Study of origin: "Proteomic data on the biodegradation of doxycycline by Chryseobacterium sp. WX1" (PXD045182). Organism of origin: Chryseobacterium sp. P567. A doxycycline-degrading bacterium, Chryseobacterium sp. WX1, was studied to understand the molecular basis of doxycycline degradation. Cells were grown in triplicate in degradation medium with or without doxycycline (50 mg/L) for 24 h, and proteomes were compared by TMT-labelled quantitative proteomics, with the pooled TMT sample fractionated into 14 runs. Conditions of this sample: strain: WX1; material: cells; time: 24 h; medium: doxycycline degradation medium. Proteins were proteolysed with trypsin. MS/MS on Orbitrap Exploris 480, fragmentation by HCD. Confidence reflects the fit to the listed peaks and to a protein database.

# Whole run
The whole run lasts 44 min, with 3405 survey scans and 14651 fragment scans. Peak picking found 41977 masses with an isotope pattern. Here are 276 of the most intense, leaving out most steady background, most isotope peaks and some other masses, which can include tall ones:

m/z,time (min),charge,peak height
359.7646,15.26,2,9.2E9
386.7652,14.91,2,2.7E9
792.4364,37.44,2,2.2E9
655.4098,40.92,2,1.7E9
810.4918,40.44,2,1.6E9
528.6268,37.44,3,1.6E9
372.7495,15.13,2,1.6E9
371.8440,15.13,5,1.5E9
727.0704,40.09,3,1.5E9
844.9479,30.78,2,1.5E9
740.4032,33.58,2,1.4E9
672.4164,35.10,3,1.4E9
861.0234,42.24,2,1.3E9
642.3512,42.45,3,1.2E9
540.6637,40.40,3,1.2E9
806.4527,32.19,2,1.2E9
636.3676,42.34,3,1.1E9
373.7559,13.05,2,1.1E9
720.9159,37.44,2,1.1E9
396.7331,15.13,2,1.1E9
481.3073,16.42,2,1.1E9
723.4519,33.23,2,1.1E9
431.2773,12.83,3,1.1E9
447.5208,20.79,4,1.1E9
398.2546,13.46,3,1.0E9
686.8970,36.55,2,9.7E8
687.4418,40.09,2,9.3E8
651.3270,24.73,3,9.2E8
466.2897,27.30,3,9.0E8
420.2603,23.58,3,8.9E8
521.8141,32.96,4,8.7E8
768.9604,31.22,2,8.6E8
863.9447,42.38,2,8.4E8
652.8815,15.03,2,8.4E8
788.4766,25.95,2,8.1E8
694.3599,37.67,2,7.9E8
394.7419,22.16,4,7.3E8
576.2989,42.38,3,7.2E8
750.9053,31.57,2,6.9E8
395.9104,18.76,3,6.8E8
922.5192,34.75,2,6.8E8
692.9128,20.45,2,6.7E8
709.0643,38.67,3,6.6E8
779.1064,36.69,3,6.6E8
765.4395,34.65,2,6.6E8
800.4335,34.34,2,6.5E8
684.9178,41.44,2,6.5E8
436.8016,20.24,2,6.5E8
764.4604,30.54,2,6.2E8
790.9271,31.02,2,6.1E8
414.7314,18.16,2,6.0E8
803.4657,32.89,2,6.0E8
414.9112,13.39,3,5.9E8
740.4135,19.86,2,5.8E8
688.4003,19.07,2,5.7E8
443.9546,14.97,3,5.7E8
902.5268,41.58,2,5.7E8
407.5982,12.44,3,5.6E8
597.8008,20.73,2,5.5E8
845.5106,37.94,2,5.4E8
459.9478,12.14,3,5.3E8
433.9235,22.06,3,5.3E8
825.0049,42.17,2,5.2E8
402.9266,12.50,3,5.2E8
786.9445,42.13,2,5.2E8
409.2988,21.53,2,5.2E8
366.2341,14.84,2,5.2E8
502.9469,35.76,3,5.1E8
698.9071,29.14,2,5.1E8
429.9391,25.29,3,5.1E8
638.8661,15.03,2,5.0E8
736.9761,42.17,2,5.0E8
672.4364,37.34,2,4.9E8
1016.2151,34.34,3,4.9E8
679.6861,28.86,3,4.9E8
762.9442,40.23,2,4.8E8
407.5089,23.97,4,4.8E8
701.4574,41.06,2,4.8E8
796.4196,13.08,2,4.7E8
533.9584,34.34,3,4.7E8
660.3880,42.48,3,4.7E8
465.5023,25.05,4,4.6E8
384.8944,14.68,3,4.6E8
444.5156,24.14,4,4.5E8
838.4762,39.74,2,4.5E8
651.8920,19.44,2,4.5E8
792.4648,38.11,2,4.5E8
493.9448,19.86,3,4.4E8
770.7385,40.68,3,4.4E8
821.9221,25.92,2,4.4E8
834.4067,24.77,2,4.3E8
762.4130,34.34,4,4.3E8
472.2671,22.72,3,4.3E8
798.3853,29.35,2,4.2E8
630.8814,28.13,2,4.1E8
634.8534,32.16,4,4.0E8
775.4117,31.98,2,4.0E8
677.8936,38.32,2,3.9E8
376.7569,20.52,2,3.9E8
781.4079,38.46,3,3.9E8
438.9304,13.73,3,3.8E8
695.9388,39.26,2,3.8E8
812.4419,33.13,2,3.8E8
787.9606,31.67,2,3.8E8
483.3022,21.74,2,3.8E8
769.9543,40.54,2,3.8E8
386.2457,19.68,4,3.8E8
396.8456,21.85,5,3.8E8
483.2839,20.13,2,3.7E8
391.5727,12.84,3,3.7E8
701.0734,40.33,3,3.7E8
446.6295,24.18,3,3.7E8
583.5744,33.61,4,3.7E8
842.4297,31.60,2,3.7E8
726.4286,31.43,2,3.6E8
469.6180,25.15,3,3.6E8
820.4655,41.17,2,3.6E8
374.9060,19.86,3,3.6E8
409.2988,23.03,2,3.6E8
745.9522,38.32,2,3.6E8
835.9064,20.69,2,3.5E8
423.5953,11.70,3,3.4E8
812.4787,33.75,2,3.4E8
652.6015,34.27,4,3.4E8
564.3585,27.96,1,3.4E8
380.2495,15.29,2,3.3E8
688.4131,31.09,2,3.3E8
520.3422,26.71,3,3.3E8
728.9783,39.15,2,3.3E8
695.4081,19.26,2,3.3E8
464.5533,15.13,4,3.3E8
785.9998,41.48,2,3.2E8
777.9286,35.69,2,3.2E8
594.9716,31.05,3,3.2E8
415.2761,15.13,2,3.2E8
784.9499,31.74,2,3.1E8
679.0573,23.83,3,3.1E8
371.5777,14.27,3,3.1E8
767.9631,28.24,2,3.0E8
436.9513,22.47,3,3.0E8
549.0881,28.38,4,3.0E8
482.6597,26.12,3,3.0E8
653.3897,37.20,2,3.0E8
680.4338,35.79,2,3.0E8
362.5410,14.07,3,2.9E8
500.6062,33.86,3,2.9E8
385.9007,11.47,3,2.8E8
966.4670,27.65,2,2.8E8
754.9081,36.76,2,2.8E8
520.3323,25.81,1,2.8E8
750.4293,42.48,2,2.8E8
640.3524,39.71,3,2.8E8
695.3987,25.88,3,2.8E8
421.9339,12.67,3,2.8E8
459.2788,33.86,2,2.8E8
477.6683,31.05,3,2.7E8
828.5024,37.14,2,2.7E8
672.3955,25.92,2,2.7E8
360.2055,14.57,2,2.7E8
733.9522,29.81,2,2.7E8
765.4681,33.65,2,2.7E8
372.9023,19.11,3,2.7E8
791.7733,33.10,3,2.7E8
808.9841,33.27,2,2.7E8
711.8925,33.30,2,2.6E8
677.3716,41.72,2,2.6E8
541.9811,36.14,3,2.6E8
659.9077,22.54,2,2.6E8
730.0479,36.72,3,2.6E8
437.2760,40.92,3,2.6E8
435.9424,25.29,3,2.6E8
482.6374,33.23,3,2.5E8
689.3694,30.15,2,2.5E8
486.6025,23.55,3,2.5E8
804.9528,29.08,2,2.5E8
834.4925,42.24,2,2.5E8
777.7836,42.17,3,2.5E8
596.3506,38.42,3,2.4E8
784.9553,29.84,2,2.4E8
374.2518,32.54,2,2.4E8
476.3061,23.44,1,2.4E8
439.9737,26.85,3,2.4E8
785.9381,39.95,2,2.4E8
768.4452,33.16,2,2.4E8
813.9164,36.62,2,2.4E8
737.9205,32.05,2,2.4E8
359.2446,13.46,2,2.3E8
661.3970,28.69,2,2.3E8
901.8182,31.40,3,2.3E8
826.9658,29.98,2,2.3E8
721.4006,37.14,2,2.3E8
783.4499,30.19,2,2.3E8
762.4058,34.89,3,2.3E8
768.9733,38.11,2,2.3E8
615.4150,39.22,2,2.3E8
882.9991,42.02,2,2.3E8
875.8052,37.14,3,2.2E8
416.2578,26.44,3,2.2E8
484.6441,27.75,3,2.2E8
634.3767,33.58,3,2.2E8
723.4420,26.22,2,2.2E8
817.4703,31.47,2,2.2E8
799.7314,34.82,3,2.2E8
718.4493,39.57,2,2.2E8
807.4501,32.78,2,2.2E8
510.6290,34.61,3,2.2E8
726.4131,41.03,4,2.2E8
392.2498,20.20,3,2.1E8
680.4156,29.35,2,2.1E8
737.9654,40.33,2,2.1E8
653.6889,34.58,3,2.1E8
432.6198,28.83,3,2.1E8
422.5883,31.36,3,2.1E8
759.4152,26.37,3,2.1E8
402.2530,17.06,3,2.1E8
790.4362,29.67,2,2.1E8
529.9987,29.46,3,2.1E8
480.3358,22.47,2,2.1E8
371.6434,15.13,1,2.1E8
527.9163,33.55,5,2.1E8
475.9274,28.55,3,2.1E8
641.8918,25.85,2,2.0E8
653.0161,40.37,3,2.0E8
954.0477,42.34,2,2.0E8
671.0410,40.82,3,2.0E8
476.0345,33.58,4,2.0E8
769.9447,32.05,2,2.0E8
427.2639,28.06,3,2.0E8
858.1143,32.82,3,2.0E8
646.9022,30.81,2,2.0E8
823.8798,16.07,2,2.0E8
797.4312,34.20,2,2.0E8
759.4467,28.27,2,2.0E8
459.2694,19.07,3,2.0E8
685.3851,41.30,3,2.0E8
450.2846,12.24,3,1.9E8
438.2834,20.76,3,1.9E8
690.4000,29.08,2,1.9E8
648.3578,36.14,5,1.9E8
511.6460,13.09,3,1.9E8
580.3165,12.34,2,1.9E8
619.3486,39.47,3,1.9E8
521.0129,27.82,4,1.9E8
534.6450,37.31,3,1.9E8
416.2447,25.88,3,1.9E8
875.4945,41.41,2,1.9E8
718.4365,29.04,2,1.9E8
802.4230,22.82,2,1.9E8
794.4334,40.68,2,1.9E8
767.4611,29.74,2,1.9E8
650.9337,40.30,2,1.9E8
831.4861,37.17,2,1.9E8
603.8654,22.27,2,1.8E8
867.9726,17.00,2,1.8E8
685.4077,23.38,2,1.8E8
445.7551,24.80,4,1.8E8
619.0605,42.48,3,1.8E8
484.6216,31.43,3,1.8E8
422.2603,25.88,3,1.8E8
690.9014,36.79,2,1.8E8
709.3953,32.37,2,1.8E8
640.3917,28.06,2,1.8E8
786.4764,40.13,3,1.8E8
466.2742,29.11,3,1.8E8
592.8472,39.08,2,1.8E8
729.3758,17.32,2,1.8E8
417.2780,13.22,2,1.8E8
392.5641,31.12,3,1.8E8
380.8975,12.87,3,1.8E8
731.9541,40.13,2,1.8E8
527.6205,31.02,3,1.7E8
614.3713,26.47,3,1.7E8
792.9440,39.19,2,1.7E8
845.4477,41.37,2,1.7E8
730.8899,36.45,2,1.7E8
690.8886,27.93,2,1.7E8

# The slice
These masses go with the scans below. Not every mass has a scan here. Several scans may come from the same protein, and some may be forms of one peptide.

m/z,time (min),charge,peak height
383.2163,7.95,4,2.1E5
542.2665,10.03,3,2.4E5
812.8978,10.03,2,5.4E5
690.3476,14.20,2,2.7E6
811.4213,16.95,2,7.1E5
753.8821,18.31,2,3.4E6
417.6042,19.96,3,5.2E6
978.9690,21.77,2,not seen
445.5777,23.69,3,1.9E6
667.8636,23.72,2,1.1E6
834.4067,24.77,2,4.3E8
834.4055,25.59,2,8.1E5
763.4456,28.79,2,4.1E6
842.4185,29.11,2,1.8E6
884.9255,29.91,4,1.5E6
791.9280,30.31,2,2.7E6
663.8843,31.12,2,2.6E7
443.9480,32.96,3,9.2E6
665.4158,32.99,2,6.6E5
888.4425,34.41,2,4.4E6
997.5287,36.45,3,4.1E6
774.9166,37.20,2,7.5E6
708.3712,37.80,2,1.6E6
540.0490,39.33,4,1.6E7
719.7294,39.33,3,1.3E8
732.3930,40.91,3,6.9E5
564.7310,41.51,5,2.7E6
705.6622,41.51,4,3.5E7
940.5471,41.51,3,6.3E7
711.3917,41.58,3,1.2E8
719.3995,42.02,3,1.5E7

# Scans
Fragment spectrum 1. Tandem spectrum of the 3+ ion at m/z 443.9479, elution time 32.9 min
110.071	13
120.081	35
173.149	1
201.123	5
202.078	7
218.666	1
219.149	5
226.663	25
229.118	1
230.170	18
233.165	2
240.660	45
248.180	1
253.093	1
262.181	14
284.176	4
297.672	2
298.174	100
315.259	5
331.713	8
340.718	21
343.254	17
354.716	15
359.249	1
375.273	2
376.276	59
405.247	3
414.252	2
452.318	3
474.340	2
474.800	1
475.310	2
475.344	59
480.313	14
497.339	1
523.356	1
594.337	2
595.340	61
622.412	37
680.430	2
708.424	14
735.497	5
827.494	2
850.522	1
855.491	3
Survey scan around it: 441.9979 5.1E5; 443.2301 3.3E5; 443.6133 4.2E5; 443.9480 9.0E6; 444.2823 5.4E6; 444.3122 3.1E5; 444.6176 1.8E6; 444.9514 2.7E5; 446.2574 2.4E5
First choice: [TMT6plex]-LHDLFVK[TMT6plex]
Match probability: 99%
Fragment ions: imm(H) 110.07, imm(F) 120.08, internal DL-CO 201.12, internal DL 229.12, whole tag 230.17, b2 2+ 240.66, internal HD 253.09, b3 2+ 298.17, a1 315.26, b1 343.25, b4 2+ 354.72, y1-NH3 359.25, y1 376.28, a2 452.32, y2 475.34, b2 480.31, b3 595.34, y3 622.41, a4 680.43, b4 708.42, y4 735.50, a5 827.49, y5 850.52, b5 855.49

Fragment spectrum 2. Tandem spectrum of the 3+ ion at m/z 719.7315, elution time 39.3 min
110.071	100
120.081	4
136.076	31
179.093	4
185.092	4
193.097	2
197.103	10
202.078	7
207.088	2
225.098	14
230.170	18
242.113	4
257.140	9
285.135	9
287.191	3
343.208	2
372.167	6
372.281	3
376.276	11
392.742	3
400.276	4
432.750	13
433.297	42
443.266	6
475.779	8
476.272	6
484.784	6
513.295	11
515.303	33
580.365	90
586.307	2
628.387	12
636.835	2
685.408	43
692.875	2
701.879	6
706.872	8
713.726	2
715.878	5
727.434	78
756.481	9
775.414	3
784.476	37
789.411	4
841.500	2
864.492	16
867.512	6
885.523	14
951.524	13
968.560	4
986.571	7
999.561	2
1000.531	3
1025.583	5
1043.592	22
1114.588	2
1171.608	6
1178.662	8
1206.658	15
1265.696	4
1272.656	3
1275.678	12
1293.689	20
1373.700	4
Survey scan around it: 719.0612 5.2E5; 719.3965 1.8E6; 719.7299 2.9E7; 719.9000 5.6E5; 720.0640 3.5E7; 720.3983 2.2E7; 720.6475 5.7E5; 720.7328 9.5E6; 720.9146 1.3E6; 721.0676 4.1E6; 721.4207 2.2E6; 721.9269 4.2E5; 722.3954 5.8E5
First choice: [TMT6plex]-GLDLGVTTGYSHFFGK[TMT6plex]
Match probability: 99%
Fragment ions: imm(H) 110.07, imm(F) 120.08, imm(Y) 136.08, internal SH-CO 197.10, internal SH-H2O 207.09, internal SH 225.10, whole tag 230.17, internal HF-CO 257.14, internal HF 285.14, b1 287.19, internal SHF 372.17, a2 372.28, y1 376.28, b2 400.28, y5 2+ 432.75, y2 433.30, b3 515.30, y3 580.37, y8 2+ 586.31, b4 628.39, y9 2+ 636.84, b5 685.41, b12-H2O 2+ 706.87, parent-H2O 3+ 713.73, b12 2+ 715.88, y4 727.43, a6 756.48, b6 784.48, b13 2+ 789.41, y5 864.49, b7-H2O 867.51, b7 885.52, y6 951.52, b8-H2O 968.56, b8 986.57, b9-H2O 1025.58, b9 1043.59, y7 1114.59, y8 1171.61, a10 1178.66, b10 1206.66, a11 1265.70, y9 1272.66, b11-H2O 1275.68, b11 1293.69, y10 1373.70

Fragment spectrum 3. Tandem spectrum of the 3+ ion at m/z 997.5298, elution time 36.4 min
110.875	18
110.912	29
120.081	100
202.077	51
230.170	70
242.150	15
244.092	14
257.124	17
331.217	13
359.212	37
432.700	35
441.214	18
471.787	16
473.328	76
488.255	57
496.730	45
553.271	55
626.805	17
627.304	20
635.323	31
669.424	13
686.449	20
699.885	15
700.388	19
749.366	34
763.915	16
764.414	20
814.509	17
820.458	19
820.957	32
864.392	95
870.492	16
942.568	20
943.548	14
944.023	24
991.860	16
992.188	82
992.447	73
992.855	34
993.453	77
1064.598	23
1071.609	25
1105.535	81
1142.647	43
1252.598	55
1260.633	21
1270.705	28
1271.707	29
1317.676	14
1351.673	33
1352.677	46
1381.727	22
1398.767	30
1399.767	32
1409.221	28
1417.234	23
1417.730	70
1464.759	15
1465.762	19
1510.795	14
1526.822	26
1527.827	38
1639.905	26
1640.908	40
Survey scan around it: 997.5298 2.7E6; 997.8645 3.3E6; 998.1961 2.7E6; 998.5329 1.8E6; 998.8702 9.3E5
First choice: [TMT6plex]-EEFNDQLFVLQQQAEQQGRPK[TMT6plex]
Match probability: 99%
Fragment ions: imm(F) 120.08, whole tag 230.17, internal QL 242.15, internal DQ 244.09, internal QQ 257.12, a1 331.22, b1 359.21, y6 2+ 471.79, y2 473.33, b2 488.26, b3 635.32, y4-NH3 669.42, y4 686.45, y10 2+ 699.89, y10 2+ M+1 700.39, b4 749.37, y11 2+ 763.92, y11 2+ M+1 764.41, y5 814.51, y12 2+ 820.46, y12 2+ M+1 820.96, b5 864.39, y6 942.57, parent-NH3 3+ 991.86, b6 992.45, b6 M+1 993.45, y7 1071.61, b7 1105.54, y8 1142.65, b8 1252.60, y9 1270.71, y9 M+1 1271.71, b9 1351.67, b9 M+1 1352.68, y10-NH3 1381.73, y10 1398.77, y10 M+1 1399.77, b10 1464.76, b10 M+1 1465.76, y11 1526.82, y11 M+1 1527.83, y12 1639.91, y12 M+1 1640.91

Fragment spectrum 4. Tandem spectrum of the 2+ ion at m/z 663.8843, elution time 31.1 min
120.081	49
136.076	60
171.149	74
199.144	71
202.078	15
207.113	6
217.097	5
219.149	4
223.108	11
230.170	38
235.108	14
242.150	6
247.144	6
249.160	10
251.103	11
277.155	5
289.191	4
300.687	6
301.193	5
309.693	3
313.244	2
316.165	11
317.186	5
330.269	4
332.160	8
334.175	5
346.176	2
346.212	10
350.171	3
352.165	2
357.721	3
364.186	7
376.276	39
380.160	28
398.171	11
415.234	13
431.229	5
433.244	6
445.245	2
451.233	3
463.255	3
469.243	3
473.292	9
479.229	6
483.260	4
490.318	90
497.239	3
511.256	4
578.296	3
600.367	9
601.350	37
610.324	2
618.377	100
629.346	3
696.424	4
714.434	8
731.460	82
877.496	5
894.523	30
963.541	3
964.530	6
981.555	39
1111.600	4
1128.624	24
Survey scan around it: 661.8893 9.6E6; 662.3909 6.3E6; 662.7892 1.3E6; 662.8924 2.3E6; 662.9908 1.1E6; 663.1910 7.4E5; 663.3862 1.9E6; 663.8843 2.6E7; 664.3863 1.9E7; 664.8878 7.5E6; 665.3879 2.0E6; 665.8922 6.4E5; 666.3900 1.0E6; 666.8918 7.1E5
First choice: VVFSYLQNK[TMT6plex]
Match probability: 99%
Fragment ions: imm(F) 120.08, imm(Y) 136.08, a2 171.15, b2 199.14, internal FS-CO 207.11, internal FS-H2O 217.10, internal VF-CO 219.15, internal SY-CO 223.11, whole tag 230.17, internal FS 235.11, internal LQ 242.15, internal VF 247.14, internal YL-CO 249.16, internal SY 251.10, internal YL 277.16, internal VFS-H2O 316.17, internal VFS 334.18, internal SYL-H2O 346.18, b3 346.21, y4-NH3 2+ 357.72, internal SYL 364.19, y1 376.28, internal FSY-H2O 380.16, internal FSY 398.17, b4-H2O 415.23, b4 433.24, y2-NH3 473.29, y2 490.32, internal VFSY 497.24, internal FSYL 511.26, b5-H2O 578.30, y3-H2O 600.37, y3-NH3 601.35, y3 618.38, y4-NH3 714.43, y4 731.46, y5-NH3 877.50, y5 894.52, y6-H2O 963.54, y6-NH3 964.53, y6 981.56, y7-NH3 1111.60, y7 1128.62

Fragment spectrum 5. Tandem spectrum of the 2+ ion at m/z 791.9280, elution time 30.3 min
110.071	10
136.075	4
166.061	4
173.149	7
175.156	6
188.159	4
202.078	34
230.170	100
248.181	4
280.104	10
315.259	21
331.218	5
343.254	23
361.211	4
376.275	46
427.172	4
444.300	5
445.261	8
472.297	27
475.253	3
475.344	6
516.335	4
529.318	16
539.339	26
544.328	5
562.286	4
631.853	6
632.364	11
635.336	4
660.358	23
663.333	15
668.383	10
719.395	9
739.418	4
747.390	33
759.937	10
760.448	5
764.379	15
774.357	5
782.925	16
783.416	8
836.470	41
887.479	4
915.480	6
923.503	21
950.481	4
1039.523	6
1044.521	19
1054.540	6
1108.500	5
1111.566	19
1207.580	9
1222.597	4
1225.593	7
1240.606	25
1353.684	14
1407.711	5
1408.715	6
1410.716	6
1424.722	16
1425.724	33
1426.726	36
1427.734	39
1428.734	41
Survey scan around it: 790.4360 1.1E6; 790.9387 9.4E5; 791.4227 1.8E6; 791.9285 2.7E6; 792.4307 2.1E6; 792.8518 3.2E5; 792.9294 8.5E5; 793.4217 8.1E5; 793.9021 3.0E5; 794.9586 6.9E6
First choice: [TMT6plex]-IEGMSPAEYK[TMT6plex]
Match probability: 99%
Fragment ions: imm(Y) 136.08, whole tag 230.17, a1 315.26, b1 343.25, y1 376.28, a2 444.30, b2 472.30, b3 529.32, y2 539.34, a4 632.36, b4 660.36, y3 668.38, a5 719.40, y4 739.42, b5 747.39, parent-H2O 2+ 782.93, parent-NH3 2+ 783.42, y5 836.47, a7 887.48, b7 915.48, y6 923.50, b8 1044.52, y7 1054.54, y8 1111.57, b9 1207.58, y9-H2O 1222.60, y9 1240.61

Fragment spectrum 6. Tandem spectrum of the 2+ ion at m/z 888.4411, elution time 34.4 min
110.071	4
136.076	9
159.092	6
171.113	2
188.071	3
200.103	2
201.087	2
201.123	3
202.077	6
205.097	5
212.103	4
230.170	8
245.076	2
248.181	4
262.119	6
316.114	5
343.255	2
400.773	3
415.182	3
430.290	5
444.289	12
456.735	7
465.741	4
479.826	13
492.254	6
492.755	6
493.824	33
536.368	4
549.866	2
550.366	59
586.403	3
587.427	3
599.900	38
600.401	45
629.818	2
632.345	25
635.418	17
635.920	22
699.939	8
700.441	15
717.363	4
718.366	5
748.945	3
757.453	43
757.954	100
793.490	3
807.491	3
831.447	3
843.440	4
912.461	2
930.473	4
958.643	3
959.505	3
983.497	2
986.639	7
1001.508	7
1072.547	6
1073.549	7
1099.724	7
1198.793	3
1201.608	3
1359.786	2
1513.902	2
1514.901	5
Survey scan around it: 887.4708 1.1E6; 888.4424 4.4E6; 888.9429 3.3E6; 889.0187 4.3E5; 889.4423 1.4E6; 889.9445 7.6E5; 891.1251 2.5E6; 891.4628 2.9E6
First choice: [TMT6plex]-LSSDPNSAAQGGSLGW
Match probability: 90%
Fragment ions: imm(W) 159.09, y1 205.10, whole tag 230.17, y2 262.12, b1 343.26, b2 430.29, b4 632.35, b6 843.44, b7-H2O 912.46, b7 930.47, b8-H2O 983.50, b8 1001.51, b9 1072.55, b9 M+1 1073.55

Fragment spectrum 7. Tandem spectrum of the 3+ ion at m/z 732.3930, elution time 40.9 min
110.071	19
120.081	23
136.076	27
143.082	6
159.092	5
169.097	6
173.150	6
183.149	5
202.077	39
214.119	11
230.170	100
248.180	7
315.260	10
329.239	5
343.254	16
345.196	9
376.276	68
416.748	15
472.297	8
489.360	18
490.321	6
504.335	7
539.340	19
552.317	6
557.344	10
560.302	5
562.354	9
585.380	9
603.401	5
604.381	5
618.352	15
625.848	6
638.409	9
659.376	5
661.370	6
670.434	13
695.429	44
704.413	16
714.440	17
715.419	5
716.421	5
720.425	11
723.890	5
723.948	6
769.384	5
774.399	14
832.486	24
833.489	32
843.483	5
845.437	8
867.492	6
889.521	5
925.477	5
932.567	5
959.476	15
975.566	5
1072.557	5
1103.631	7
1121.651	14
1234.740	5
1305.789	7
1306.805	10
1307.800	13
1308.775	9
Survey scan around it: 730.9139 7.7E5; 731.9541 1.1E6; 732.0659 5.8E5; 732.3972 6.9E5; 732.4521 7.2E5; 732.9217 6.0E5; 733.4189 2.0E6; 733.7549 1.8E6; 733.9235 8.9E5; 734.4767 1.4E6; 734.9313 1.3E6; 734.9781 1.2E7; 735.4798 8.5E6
First choice: [TMT6plex]-SWGVDANLQQFGTWK[TMT6plex]
Match probability: 99%
Fragment ions: imm(F) 120.08, imm(W) 159.09, whole tag 230.17, y1 376.28, b3 560.30, y2 562.35, b4 659.38, y4 720.43, b5 774.40, b6 845.44, y5 867.49, b7 959.48, b8 1072.56

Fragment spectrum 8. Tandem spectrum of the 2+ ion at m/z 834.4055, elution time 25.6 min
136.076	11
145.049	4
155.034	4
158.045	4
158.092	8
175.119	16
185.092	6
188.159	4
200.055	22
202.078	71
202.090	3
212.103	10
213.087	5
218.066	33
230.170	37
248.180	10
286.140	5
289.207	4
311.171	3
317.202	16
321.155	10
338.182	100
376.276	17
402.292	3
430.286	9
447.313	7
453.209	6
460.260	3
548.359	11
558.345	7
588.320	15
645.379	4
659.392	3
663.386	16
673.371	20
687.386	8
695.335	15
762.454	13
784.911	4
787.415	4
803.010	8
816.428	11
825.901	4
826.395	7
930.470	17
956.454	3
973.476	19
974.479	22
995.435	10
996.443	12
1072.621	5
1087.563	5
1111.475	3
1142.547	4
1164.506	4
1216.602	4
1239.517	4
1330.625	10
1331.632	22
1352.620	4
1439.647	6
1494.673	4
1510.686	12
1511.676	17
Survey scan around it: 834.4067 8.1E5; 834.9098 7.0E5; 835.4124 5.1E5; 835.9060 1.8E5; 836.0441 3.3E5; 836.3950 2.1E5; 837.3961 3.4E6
First choice: [TMT6plex]-SLQDNADIEDYR
Match probability: 99%
Fragment ions: imm(Y) 136.08, y1-NH3 158.09, y1 175.12, whole tag 230.17, a1 289.21, b1 317.20, y2-NH3 321.16, y2 338.18, a2 402.29, b2 430.29, y3 453.21, b3 558.35, a4 645.38, b4 673.37, y5 695.34, b5 787.42, parent-NH3 2+ 825.90, b7-NH3 956.45, b7 973.48, b7 M+1 974.48, y8 995.44, y8 M+1 996.44, b10 1330.63

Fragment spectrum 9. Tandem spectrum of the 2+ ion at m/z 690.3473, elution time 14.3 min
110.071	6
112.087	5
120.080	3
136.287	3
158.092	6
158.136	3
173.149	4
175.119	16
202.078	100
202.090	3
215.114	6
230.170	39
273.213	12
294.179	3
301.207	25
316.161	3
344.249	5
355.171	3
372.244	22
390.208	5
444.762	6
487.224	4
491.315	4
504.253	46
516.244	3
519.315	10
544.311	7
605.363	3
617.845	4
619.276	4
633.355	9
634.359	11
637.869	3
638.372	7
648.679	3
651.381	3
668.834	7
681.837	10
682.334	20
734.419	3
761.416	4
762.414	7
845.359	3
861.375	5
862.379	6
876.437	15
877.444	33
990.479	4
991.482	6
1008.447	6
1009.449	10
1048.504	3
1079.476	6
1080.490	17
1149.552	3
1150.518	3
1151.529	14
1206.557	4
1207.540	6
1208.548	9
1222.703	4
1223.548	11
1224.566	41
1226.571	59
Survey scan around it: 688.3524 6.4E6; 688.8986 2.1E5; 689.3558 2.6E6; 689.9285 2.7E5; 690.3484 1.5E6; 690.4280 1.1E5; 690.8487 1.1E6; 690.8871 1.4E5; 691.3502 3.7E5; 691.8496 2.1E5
First choice: [TMT6plex]-AAFNQDNGTGR
Match probability: 99%
Fragment ions: imm(R-NH3) 112.09, imm(F) 120.08, y1-NH3 158.09, y1 175.12, y2-NH3 215.11, whole tag 230.17, a1 273.21, b1 301.21, y3-NH3 316.16, a2 344.25, b2 372.24, y4 390.21, y5-NH3 487.22, a3 491.32, y5 504.25, b3 519.32, a4 605.36, y6 619.28, b4 633.36, parent-NH3 2+ 681.84, b5 761.42, y8 861.38, b6 876.44, b7 990.48, y9 1008.45, y10 1079.48

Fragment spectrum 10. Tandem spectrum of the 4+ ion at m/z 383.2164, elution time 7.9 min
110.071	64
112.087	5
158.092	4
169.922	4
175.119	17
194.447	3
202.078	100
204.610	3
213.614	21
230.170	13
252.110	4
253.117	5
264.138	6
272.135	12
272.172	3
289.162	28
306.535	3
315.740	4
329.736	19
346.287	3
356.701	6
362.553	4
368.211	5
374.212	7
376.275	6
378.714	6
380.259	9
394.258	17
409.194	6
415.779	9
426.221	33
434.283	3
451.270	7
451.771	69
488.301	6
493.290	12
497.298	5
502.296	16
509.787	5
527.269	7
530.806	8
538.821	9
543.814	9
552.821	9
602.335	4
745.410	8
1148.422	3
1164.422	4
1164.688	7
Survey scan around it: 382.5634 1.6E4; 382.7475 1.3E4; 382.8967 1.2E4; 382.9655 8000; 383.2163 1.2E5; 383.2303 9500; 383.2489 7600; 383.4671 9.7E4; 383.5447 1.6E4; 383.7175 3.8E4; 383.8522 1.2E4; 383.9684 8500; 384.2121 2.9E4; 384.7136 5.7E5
First choice: [TMT6plex]-AK[TMT6plex]EDTTHNR
Match probability: 99%
Fragment ions: imm(H) 110.07, imm(R-NH3) 112.09, y1-NH3 158.09, y1 175.12, y3 2+ 213.61, whole tag 230.17, internal HN 252.11, y4 2+ 264.14, y2-NH3 272.14, y2 289.16, b2 2+ 329.74, parent-H2O 4+ 378.71, b3 2+ 394.26, y3-NH3 409.19, y3 426.22, b4 2+ 451.77, b5-H2O 2+ 493.29, b5 2+ 502.30, y4 527.27, b6-H2O 2+ 543.81, b6 2+ 552.82, internal K[TMT6plex]ED 602.34

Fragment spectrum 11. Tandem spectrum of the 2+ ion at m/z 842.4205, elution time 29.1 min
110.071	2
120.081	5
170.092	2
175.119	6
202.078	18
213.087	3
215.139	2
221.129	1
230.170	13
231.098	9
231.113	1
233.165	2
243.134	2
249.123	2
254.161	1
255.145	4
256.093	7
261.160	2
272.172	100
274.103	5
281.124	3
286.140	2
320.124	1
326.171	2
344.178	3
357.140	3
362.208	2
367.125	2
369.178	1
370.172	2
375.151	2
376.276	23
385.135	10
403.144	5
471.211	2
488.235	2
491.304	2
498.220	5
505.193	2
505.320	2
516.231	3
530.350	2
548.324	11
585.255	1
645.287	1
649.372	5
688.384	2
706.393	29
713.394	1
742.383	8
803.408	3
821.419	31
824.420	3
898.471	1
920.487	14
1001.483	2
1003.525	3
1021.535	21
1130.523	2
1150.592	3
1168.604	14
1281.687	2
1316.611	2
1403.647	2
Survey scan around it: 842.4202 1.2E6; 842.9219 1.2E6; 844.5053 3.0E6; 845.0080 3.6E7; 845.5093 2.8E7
First choice: GDTELFTVDGTGDK[TMT6plex]
Match probability: 99%
Fragment ions: imm(F) 120.08, internal TE-H2O 213.09, internal EL-CO 215.14, internal FT-CO 221.13, whole tag 230.17, internal TE 231.10, internal FT-H2O 231.11, internal LF-CO 233.17, internal EL 243.13, internal FT 249.12, b3-H2O 256.09, internal LF 261.16, b3 274.10, internal LFT 362.21, a4 375.15, y1 376.28, b4-H2O 385.14, b4 403.14, a5 488.24, y2 491.30, b5-H2O 498.22, b5 516.23, y3 548.32, b6-H2O 645.29, y4 649.37, y5-H2O 688.38, y5 706.39, y6-H2O 803.41, y6 821.42, y7 920.49, y8-H2O 1003.53, y8 1021.54, y9-H2O 1150.59, y9 1168.60, y10 1281.69

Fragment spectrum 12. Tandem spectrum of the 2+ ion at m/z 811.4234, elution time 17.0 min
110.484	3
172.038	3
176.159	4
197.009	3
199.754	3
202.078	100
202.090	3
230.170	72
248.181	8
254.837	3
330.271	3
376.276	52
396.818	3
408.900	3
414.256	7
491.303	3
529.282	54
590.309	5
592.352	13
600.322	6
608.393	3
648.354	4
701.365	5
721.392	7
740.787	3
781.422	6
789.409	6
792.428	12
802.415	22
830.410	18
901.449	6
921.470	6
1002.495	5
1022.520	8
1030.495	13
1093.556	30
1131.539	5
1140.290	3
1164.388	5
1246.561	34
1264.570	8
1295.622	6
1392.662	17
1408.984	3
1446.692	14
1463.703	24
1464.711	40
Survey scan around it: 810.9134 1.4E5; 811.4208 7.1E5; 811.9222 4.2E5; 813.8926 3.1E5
First choice: [TMT6plex]-PSDATEAETDK[TMT6plex]
Match probability: 99%
Fragment ions: whole tag 230.17, y1 376.28, b2 414.26, y2 491.30, b3 529.28, y3 592.35, b4 600.32, b5 701.37, y4 721.39, y5 792.43, parent-H2O 2+ 802.42, b6 830.41, b7 901.45, y6 921.47, a8 1002.50, y7 1022.52, b8 1030.50, y8 1093.56, b9 1131.54, b10 1246.56, y10 1295.62

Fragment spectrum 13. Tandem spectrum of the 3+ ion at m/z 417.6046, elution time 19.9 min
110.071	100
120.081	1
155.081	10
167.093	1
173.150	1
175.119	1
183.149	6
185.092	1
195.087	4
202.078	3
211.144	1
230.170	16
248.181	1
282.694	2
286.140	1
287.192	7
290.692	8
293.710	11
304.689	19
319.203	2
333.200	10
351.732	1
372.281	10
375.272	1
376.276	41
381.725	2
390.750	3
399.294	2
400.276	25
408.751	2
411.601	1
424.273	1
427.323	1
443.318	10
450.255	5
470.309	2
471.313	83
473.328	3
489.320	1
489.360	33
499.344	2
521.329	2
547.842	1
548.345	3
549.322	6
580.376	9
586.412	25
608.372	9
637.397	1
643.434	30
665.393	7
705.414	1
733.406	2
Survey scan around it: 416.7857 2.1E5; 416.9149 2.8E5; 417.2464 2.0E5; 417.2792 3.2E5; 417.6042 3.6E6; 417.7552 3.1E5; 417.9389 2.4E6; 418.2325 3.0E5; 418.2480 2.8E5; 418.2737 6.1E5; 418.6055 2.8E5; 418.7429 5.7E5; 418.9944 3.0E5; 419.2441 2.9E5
First choice: [TMT6plex]-GIAHGPLK[TMT6plex]
Match probability: 99%
Fragment ions: imm(H) 110.07, internal GP 155.08, internal HG-CO 167.09, internal PL-CO 183.15, internal HG 195.09, internal PL 211.14, whole tag 230.17, b1 287.19, y3 2+ 293.71, b4 2+ 304.69, b5 2+ 333.20, a2 372.28, y1 376.28, b6 2+ 381.73, y5 2+ 390.75, b2 400.28, parent-H2O 3+ 411.60, a3 443.32, b3 471.31, y2 489.36, a4 580.38, y3 586.41, b4 608.37, a5 637.40, y4 643.43, b5 665.39

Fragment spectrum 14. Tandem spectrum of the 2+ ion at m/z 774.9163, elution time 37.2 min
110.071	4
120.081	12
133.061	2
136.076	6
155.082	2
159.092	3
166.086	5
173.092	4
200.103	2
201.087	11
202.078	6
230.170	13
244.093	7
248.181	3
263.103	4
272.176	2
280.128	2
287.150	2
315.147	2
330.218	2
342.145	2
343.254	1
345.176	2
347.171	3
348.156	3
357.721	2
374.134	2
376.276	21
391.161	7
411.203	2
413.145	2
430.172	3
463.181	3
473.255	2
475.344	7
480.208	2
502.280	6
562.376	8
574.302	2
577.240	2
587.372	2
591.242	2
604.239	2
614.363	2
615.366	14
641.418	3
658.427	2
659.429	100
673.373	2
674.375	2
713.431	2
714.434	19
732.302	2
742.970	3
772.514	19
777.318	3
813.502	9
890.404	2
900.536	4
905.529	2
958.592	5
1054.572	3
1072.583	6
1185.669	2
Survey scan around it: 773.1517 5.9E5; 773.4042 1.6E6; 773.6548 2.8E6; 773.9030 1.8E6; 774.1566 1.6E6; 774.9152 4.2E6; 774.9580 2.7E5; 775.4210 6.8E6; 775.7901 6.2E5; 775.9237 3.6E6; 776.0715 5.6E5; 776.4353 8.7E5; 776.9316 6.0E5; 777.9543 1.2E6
First choice: AEFDQWLPSVK[TMT6plex]
Match probability: 99%
Fragment ions: imm(F) 120.08, imm(W) 159.09, a2 173.09, b2 201.09, whole tag 230.17, internal DQ 244.09, internal FD 263.10, internal QW-CO 287.15, internal QW 315.15, b3 348.16, y1 376.28, internal FDQ 391.16, internal DQW 430.17, b4 463.18, y2 475.34, y3 562.38, internal FDQW 577.24, b5 591.24, y4-H2O 641.42, y4 659.43, y5 772.51, b6 777.32, b7 890.40, y6 958.59

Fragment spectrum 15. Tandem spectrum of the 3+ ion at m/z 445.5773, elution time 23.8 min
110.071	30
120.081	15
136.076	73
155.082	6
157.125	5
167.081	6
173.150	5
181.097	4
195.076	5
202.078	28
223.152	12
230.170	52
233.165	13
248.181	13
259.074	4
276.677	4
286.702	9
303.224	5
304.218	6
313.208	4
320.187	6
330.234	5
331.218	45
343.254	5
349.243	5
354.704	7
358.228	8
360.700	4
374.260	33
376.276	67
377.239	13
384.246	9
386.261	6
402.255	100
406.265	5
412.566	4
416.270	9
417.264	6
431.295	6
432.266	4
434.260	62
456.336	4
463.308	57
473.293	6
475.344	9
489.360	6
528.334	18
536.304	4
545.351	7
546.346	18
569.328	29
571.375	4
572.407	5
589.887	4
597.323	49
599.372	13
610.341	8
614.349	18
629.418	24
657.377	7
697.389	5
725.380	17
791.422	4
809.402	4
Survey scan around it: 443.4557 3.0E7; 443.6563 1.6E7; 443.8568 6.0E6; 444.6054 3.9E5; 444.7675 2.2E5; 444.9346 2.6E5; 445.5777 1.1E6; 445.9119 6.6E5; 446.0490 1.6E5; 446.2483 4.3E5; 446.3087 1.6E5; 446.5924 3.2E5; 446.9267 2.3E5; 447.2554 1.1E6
First choice: [TMT6plex]-FGYQM[Oxidation]SK[TMT6plex]
Match probability: 90%
Fragment ions: imm(F) 120.08, imm(Y) 136.08, y2-H2O 2+ 223.15, whole tag 230.17, a1 349.24, y4-H2O 2+ 360.70, y1 376.28, b1 377.24, a2 406.27, b2 434.26, y2 463.31, y3-CH4SO 546.35, a3 569.33, b3 597.32, y3 610.34, a4 697.39, b4 725.38

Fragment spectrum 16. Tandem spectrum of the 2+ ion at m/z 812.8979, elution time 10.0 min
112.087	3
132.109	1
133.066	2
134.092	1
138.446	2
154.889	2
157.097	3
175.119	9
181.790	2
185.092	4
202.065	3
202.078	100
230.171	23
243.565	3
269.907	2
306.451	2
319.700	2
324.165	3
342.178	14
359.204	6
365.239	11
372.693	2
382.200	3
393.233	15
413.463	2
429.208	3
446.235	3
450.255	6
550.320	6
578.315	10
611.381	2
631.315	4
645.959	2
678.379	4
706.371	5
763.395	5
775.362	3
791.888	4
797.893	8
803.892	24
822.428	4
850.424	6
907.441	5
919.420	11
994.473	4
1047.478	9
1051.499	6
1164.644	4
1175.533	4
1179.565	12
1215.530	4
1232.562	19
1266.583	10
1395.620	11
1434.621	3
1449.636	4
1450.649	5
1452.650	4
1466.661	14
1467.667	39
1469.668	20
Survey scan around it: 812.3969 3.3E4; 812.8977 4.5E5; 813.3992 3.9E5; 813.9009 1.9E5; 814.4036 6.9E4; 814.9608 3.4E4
First choice: [TMT6plex]-YGQQGSGSGQSPSR
Match probability: 99%
Fragment ions: imm(R-NH3) 112.09, internal SP-CO 157.10, y1 175.12, internal SP 185.09, whole tag 230.17, y3-NH3 342.18, y3 359.20, a1 365.24, b1 393.23, y4-NH3 429.21, y4 446.24, b2 450.26, a3 550.32, b3 578.32, y6 631.32, a4 678.38, b4 706.37, b5 763.40, y8 775.36, parent-H2O 2+ 803.89, a6 822.43, b6 850.42, b7 907.44, y10 919.42, b8 994.47, y11 1047.48, b9 1051.50, y12 1175.53, b10 1179.57, y13-NH3 1215.53, y13 1232.56, b11 1266.58

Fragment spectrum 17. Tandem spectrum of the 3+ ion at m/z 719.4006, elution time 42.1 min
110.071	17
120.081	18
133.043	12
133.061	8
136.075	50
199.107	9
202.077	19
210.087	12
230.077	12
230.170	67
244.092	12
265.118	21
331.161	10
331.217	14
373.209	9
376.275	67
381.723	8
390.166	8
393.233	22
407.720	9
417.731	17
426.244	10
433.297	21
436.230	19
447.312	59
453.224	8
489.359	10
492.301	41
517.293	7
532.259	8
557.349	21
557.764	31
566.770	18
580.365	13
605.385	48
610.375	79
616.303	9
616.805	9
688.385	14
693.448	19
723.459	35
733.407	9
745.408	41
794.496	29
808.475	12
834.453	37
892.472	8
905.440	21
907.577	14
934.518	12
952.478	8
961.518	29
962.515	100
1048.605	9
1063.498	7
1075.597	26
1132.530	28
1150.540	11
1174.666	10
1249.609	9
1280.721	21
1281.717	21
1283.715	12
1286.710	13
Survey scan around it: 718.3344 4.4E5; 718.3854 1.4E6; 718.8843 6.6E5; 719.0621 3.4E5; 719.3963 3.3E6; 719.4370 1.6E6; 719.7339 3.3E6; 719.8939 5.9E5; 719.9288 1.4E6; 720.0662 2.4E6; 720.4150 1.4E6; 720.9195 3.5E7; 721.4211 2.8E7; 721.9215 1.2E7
First choice: [TMT6plex]-VLDMGC[Carbamidomethyl]GTSVLAIYAK[TMT6plex]
Match probability: 99%
Fragment ions: imm(C(cam)) 133.04, imm(Y) 136.08, whole tag 230.17, y1 376.28, y2 447.31, b3 557.35, y3 610.38, b4 688.39, y4 723.46, b5 745.41, y5 794.50, b6 905.44, y6 907.58, b9-H2O 1132.53, b9 1150.54, b10 1249.61

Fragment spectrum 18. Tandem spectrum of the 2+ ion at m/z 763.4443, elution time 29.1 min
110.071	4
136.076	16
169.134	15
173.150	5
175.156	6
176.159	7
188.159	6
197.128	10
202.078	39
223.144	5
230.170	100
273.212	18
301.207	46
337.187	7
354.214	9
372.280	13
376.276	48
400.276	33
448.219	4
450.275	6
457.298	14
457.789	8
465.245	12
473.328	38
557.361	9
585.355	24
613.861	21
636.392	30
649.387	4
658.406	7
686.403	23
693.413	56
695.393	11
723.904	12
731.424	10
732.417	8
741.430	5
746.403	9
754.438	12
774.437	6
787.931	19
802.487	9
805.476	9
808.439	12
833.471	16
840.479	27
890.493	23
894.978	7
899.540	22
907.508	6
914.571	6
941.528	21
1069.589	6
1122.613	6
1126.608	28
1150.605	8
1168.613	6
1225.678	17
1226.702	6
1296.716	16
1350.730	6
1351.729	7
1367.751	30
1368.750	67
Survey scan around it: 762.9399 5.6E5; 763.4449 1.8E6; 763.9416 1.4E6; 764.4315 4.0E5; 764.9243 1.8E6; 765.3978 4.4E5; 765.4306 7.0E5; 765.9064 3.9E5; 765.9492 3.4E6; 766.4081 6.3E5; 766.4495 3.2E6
First choice: [TMT6plex]-AVGQTFGPYK[TMT6plex]
Match probability: 99%
Fragment ions: imm(Y) 136.08, whole tag 230.17, a1 273.21, b1 301.21, a2 372.28, y1 376.28, b2 400.28, b3 457.30, a4 557.36, b4 585.36, y3 636.39, a5 658.41, b5 686.40, y4 693.41, parent-H2O 2+ 754.44, a6 805.48, b6 833.47, y5 840.48, b7 890.49, y6 941.53, y7 1069.59, a9 1122.61, y8 1126.61, b9 1150.61, y9 1225.68

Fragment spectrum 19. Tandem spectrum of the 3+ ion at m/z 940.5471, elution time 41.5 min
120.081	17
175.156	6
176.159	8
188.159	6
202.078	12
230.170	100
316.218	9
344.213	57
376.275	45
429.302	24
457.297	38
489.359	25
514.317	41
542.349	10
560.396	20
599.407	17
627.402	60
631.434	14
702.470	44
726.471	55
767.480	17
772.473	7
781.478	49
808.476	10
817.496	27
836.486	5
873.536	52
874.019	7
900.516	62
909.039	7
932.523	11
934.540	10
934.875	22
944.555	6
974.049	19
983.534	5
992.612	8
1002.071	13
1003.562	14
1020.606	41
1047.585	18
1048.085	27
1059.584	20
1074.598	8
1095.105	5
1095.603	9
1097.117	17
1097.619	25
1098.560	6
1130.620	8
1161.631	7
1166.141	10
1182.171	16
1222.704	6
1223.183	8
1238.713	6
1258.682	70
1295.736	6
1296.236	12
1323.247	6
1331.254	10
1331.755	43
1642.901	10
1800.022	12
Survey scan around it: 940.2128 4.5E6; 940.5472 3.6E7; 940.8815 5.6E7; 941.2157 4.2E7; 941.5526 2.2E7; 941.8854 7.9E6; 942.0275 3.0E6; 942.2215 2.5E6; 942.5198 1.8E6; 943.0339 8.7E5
First choice: [TMT6plex]-NLGIVFFPSK[TMT6plex]PSAADDAAALK[TMT6plex]
Match probability: 99%
Fragment ions: imm(F) 120.08, whole tag 230.17, y4 2+ 316.22, b1 344.21, y1 376.28, a2 429.30, b2 457.30, y2 489.36, b3 514.32, internal PSK[TMT6plex] 542.35, y3 560.40, a4 599.41, b4 627.40, y4 631.43, y5 702.47, b5 726.47, b10-H2O 2+ 772.47, b10 2+ 781.48, y12 2+ 808.48, y6 817.50, b6 873.54, y14 2+ 900.52, b13 2+ 909.04, y7 932.52, parent-H2O 3+ 934.54, parent-NH3 3+ 934.88, b14 2+ 944.56, y15 2+ 974.05, a7 992.61, b15 2+ 1002.07, y8 1003.56, b7 1020.61, y16 2+ 1047.59, y16 2+ M+1 1048.09, b16 2+ 1059.58, y9 1074.60, b17 2+ 1095.11, b17 2+ M+1 1095.60, y17 2+ 1097.12, y17 2+ M+1 1097.62, b18 2+ 1130.62, y10 1161.63, b19 2+ 1166.14, y19 2+ 1182.17, y20 2+ 1238.71, y11 1258.68, y14 1800.02

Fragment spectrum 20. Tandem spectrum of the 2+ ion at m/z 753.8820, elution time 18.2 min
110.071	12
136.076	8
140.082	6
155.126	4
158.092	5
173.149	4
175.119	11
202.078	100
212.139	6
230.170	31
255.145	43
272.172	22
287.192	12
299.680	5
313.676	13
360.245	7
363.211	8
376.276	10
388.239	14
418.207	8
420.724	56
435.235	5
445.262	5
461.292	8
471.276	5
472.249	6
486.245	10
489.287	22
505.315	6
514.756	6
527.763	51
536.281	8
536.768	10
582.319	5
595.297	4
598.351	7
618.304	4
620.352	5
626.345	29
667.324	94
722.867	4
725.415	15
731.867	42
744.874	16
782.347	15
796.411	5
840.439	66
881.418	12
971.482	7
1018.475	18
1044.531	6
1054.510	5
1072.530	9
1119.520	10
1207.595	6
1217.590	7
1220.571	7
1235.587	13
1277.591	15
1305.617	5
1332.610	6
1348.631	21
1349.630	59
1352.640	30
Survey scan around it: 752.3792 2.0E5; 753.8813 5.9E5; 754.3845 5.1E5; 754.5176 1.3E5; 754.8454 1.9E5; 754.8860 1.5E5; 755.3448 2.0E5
First choice: [TMT6plex]-GTTHVDMTYPR
Match probability: 99%
Fragment ions: imm(H) 110.07, imm(Y) 136.08, y1-NH3 158.09, y1 175.12, whole tag 230.17, y2-NH3 255.15, y2 272.17, b1 287.19, a2 360.25, b5 2+ 363.21, b2 388.24, y3-NH3 418.21, b6 2+ 420.72, y3 435.24, a3 461.29, b3-H2O 471.28, b7 2+ 486.25, b3 489.29, b8-H2O 2+ 527.76, y4 536.28, b8 2+ 536.77, a4 598.35, b9 2+ 618.30, b4 626.35, y5 667.32, b5 725.42, parent-H2O 2+ 744.87, y6 782.35, b6 840.44, y7 881.42, b7 971.48, y8 1018.48, a8 1044.53, b8-H2O 1054.51, b8 1072.53, y9 1119.52, a9 1207.60, b9-H2O 1217.59, y10 1220.57, b9 1235.59

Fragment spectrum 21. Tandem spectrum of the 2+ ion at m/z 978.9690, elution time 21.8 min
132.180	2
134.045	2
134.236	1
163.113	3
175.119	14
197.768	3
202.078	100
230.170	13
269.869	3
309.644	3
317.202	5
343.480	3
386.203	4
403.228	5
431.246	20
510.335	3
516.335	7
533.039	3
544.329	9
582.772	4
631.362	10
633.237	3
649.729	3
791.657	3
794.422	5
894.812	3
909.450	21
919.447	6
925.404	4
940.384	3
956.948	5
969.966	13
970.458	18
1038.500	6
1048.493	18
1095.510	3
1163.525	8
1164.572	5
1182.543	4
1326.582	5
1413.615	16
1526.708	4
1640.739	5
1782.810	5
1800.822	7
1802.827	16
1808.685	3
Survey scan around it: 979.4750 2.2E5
First choice: [TMT6plex]-SWSAGENDSYSRNVR
Match probability: 45%
Lower-ranked matches: another sequence or form, probability 55%
Fragment ions: y1 175.12, whole tag 230.17, b1 317.20, y4 544.33, y5 631.36, y6 794.42, parent-H2O 2+ 969.97, parent-NH3 2+ 970.46, b9 1163.53, b10 1326.58, b11 1413.62, y14 1640.74, b14 1782.81

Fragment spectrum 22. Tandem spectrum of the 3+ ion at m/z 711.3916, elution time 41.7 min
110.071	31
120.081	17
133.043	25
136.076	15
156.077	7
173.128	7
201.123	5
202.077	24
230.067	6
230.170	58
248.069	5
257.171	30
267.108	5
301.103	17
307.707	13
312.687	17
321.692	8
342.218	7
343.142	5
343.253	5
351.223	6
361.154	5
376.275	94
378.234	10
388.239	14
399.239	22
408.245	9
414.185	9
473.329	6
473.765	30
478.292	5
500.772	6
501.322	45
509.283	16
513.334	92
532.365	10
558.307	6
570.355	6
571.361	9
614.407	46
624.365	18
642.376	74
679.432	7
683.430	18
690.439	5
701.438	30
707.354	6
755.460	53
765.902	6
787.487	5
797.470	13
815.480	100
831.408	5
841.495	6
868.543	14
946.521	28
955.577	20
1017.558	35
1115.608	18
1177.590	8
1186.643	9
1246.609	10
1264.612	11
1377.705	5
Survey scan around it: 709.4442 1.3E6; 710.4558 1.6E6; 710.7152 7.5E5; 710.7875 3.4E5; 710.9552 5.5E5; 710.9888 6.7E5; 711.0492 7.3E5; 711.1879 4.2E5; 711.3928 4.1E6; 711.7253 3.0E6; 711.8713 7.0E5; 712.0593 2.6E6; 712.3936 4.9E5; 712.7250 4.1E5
First choice: [TMT6plex]-SALLSNMAC[Carbamidomethyl]SLIEHK[TMT6plex]
Match probability: 99%
Fragment ions: imm(H) 110.07, imm(C(cam)) 133.04, internal LS-CO 173.13, internal LS 201.12, whole tag 230.17, internal C[Carbamidomethyl]S 248.07, y2 2+ 257.17, internal EH 267.11, y3-H2O 2+ 312.69, y3 2+ 321.69, internal C[Carbamidomethyl]SL-H2O 343.14, internal C[Carbamidomethyl]SL 361.15, y1 376.28, y4 2+ 378.23, b2 388.24, a3 473.33, y6 2+ 478.29, b3 501.32, y2 513.33, y7 2+ 558.31, b4 614.41, y3-H2O 624.37, y3 642.38, b5-H2O 683.43, b5 701.44, y4 755.46, a6 787.49, b6-H2O 797.47, b6 815.48, y5 868.54, b7 946.52, y6 955.58, b8 1017.56, y7 1115.61, b9 1177.59, y8 1186.64, b10-H2O 1246.61, b10 1264.61, b11 1377.71

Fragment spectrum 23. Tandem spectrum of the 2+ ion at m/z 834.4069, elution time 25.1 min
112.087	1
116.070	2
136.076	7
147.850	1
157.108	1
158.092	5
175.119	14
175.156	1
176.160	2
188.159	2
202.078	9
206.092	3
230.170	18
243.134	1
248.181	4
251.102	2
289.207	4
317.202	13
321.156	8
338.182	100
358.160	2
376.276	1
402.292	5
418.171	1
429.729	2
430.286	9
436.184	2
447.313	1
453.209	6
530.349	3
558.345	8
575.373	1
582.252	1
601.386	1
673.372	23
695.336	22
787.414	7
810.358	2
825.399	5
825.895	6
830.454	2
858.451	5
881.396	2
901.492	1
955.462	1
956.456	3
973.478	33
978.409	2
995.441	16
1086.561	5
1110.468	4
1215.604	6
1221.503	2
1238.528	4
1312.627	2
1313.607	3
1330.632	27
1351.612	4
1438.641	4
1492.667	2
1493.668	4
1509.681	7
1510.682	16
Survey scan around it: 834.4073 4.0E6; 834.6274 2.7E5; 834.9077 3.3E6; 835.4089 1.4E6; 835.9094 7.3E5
The same precursor as scan 8. Recurring here: scan 8's b5, b7, b10, y1, y2, y3, y5 and y8.
First choice: [TMT6plex]-SLQDNADIEDYR
Match probability: 99%
Fragment ions: imm(R-NH3) 112.09, imm(Y) 136.08, y1-H2O 157.11, y1-NH3 158.09, y1 175.12, whole tag 230.17, internal IE 243.13, a1 289.21, b1 317.20, y2-NH3 321.16, y2 338.18, internal DIE 358.16, a2 402.29, b2 430.29, y3-NH3 436.18, y3 453.21, a3 530.35, b3 558.35, y4 582.25, b4 673.37, y5 695.34, b5 787.41, y6 810.36, parent-H2O 2+ 825.40, parent-NH3 2+ 825.90, a6 830.45, b6 858.45, y7 881.40, b7-H2O 955.46, b7-NH3 956.46, b7 973.48, y8-NH3 978.41, y8 995.44, b8 1086.56, y9 1110.47, b9 1215.60, y10-NH3 1221.50, y10 1238.53, b10-H2O 1312.63, b10-NH3 1313.61, b10 1330.63, y11 1351.61

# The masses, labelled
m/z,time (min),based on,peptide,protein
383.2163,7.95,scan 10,[TMT6plex]-AK[TMT6plex]EDTTHNR,rplQ
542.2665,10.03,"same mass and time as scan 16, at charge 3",[TMT6plex]-YGQQGSGSGQSPSR,"HRNR of Homo sapiens, a contaminant"
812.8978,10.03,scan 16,[TMT6plex]-YGQQGSGSGQSPSR,"HRNR of Homo sapiens, a contaminant"
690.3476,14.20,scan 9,[TMT6plex]-AAFNQDNGTGR,Carboxypeptidase Q (A0A411DHJ9)
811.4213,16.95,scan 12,[TMT6plex]-PSDATEAETDK[TMT6plex],Periplasmic chaperone PpiD (A0A411DP82)
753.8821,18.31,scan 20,[TMT6plex]-GTTHVDMTYPR,Carboxypeptidase Q (A0A411DHJ9)
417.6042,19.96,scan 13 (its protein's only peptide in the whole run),[TMT6plex]-GIAHGPLK[TMT6plex],Succinate dehydrogenase/fumarate reductase iron-sulfur subunit (A0A411DJE8) (rests on one peptide)
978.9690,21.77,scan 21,[TMT6plex]-SWSAGENDSYSRNVR (only a guess),"HRNR of Homo sapiens, a contaminant, if the peptide is right"
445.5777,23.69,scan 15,[TMT6plex]-FGYQM[Oxidation]SK[TMT6plex],Outer membrane protein beta-barrel domain-containing protein (A0A0N0IVT2)
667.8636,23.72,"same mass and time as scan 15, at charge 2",[TMT6plex]-FGYQM[Oxidation]SK[TMT6plex],Outer membrane protein beta-barrel domain-containing protein (A0A0N0IVT2)
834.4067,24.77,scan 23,[TMT6plex]-SLQDNADIEDYR,Periplasmic chaperone PpiD (A0A411DP82)
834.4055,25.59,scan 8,[TMT6plex]-SLQDNADIEDYR,Periplasmic chaperone PpiD (A0A411DP82)
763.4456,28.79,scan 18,[TMT6plex]-AVGQTFGPYK[TMT6plex],Periplasmic chaperone PpiD (A0A411DP82)
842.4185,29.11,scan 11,GDTELFTVDGTGDK[TMT6plex],Periplasmic chaperone PpiD (A0A411DP82)
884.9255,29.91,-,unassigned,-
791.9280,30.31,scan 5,[TMT6plex]-IEGMSPAEYK[TMT6plex],methylated-DNA--[protein]-cysteine S-methyltransferase (A0AAD0YTN8)
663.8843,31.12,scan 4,VVFSYLQNK[TMT6plex],rplQ
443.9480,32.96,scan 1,[TMT6plex]-LHDLFVK[TMT6plex],a variant or close relative of methylated-DNA--[protein]-cysteine S-methyltransferase (A0AAD0YTN8)
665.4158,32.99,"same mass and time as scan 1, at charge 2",[TMT6plex]-LHDLFVK[TMT6plex],a variant or close relative of methylated-DNA--[protein]-cysteine S-methyltransferase (A0AAD0YTN8)
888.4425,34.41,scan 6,[TMT6plex]-LSSDPNSAAQGGSLGW,Periplasmic chaperone PpiD (A0A411DP82)
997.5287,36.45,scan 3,[TMT6plex]-EEFNDQLFVLQQQAEQQGRPK[TMT6plex],Periplasmic chaperone PpiD (A0A411DP82)
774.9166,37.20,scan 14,AEFDQWLPSVK[TMT6plex],Carboxypeptidase Q (A0A411DHJ9)
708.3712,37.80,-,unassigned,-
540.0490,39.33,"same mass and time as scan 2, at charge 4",[TMT6plex]-GLDLGVTTGYSHFFGK[TMT6plex],Outer membrane protein beta-barrel domain-containing protein (A0A0N0IVT2)
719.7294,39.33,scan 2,[TMT6plex]-GLDLGVTTGYSHFFGK[TMT6plex],Outer membrane protein beta-barrel domain-containing protein (A0A0N0IVT2)
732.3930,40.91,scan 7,[TMT6plex]-SWGVDANLQQFGTWK[TMT6plex],Carboxypeptidase Q (A0A411DHJ9)
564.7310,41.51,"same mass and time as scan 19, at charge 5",[TMT6plex]-NLGIVFFPSK[TMT6plex]PSAADDAAALK[TMT6plex],Periplasmic chaperone PpiD (A0A411DP82)
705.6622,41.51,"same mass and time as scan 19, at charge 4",[TMT6plex]-NLGIVFFPSK[TMT6plex]PSAADDAAALK[TMT6plex],Periplasmic chaperone PpiD (A0A411DP82)
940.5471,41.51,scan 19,[TMT6plex]-NLGIVFFPSK[TMT6plex]PSAADDAAALK[TMT6plex],Periplasmic chaperone PpiD (A0A411DP82)
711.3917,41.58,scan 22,[TMT6plex]-SALLSNMAC[Carbamidomethyl]SLIEHK[TMT6plex],rplQ
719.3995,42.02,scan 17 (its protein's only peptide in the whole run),[TMT6plex]-VLDMGC[Carbamidomethyl]GTSVLAIYAK[TMT6plex],prmA (rests on one peptide)

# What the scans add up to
- Scans 1 and 5: 2 peptides of methylated-DNA--[protein]-cysteine S-methyltransferase (EG352_10125, A0AAD0YTN8, Chryseobacterium indologenes) or of its close relatives.
- Scans 2 and 15: 2 peptides of Outer membrane protein beta-barrel domain-containing protein (AOB46_13150, A0A0N0IVT2, Chryseobacterium indologenes). These scans cover residues 57-72 and 122-128 of its 165 residues.
- Scans 3, 6, 8, 11, 12, 18, 19 and 23: 7 peptides of Periplasmic chaperone PpiD (EU348_13335, A0A411DP82, Chryseobacterium indologenes). These scans cover residues 54-74, 238-258, 317-326, 394-409, 467-477, 541-554 and 694-705 of its 717 residues.
- Scans 4, 10 and 22: 3 peptides of Large ribosomal subunit protein bL17 (rplQ, A0A1Z3W7H4, Chryseobacterium indologenes). These scans cover residues 18-32, 55-63 and 65-73 of its 173 residues.
- Scans 7, 9, 14 and 20: 4 peptides of Carboxypeptidase Q (EU348_01100, A0A411DHJ9, Chryseobacterium indologenes). These scans cover residues 82-96, 101-111, 144-154 and 374-384 of its 523 residues.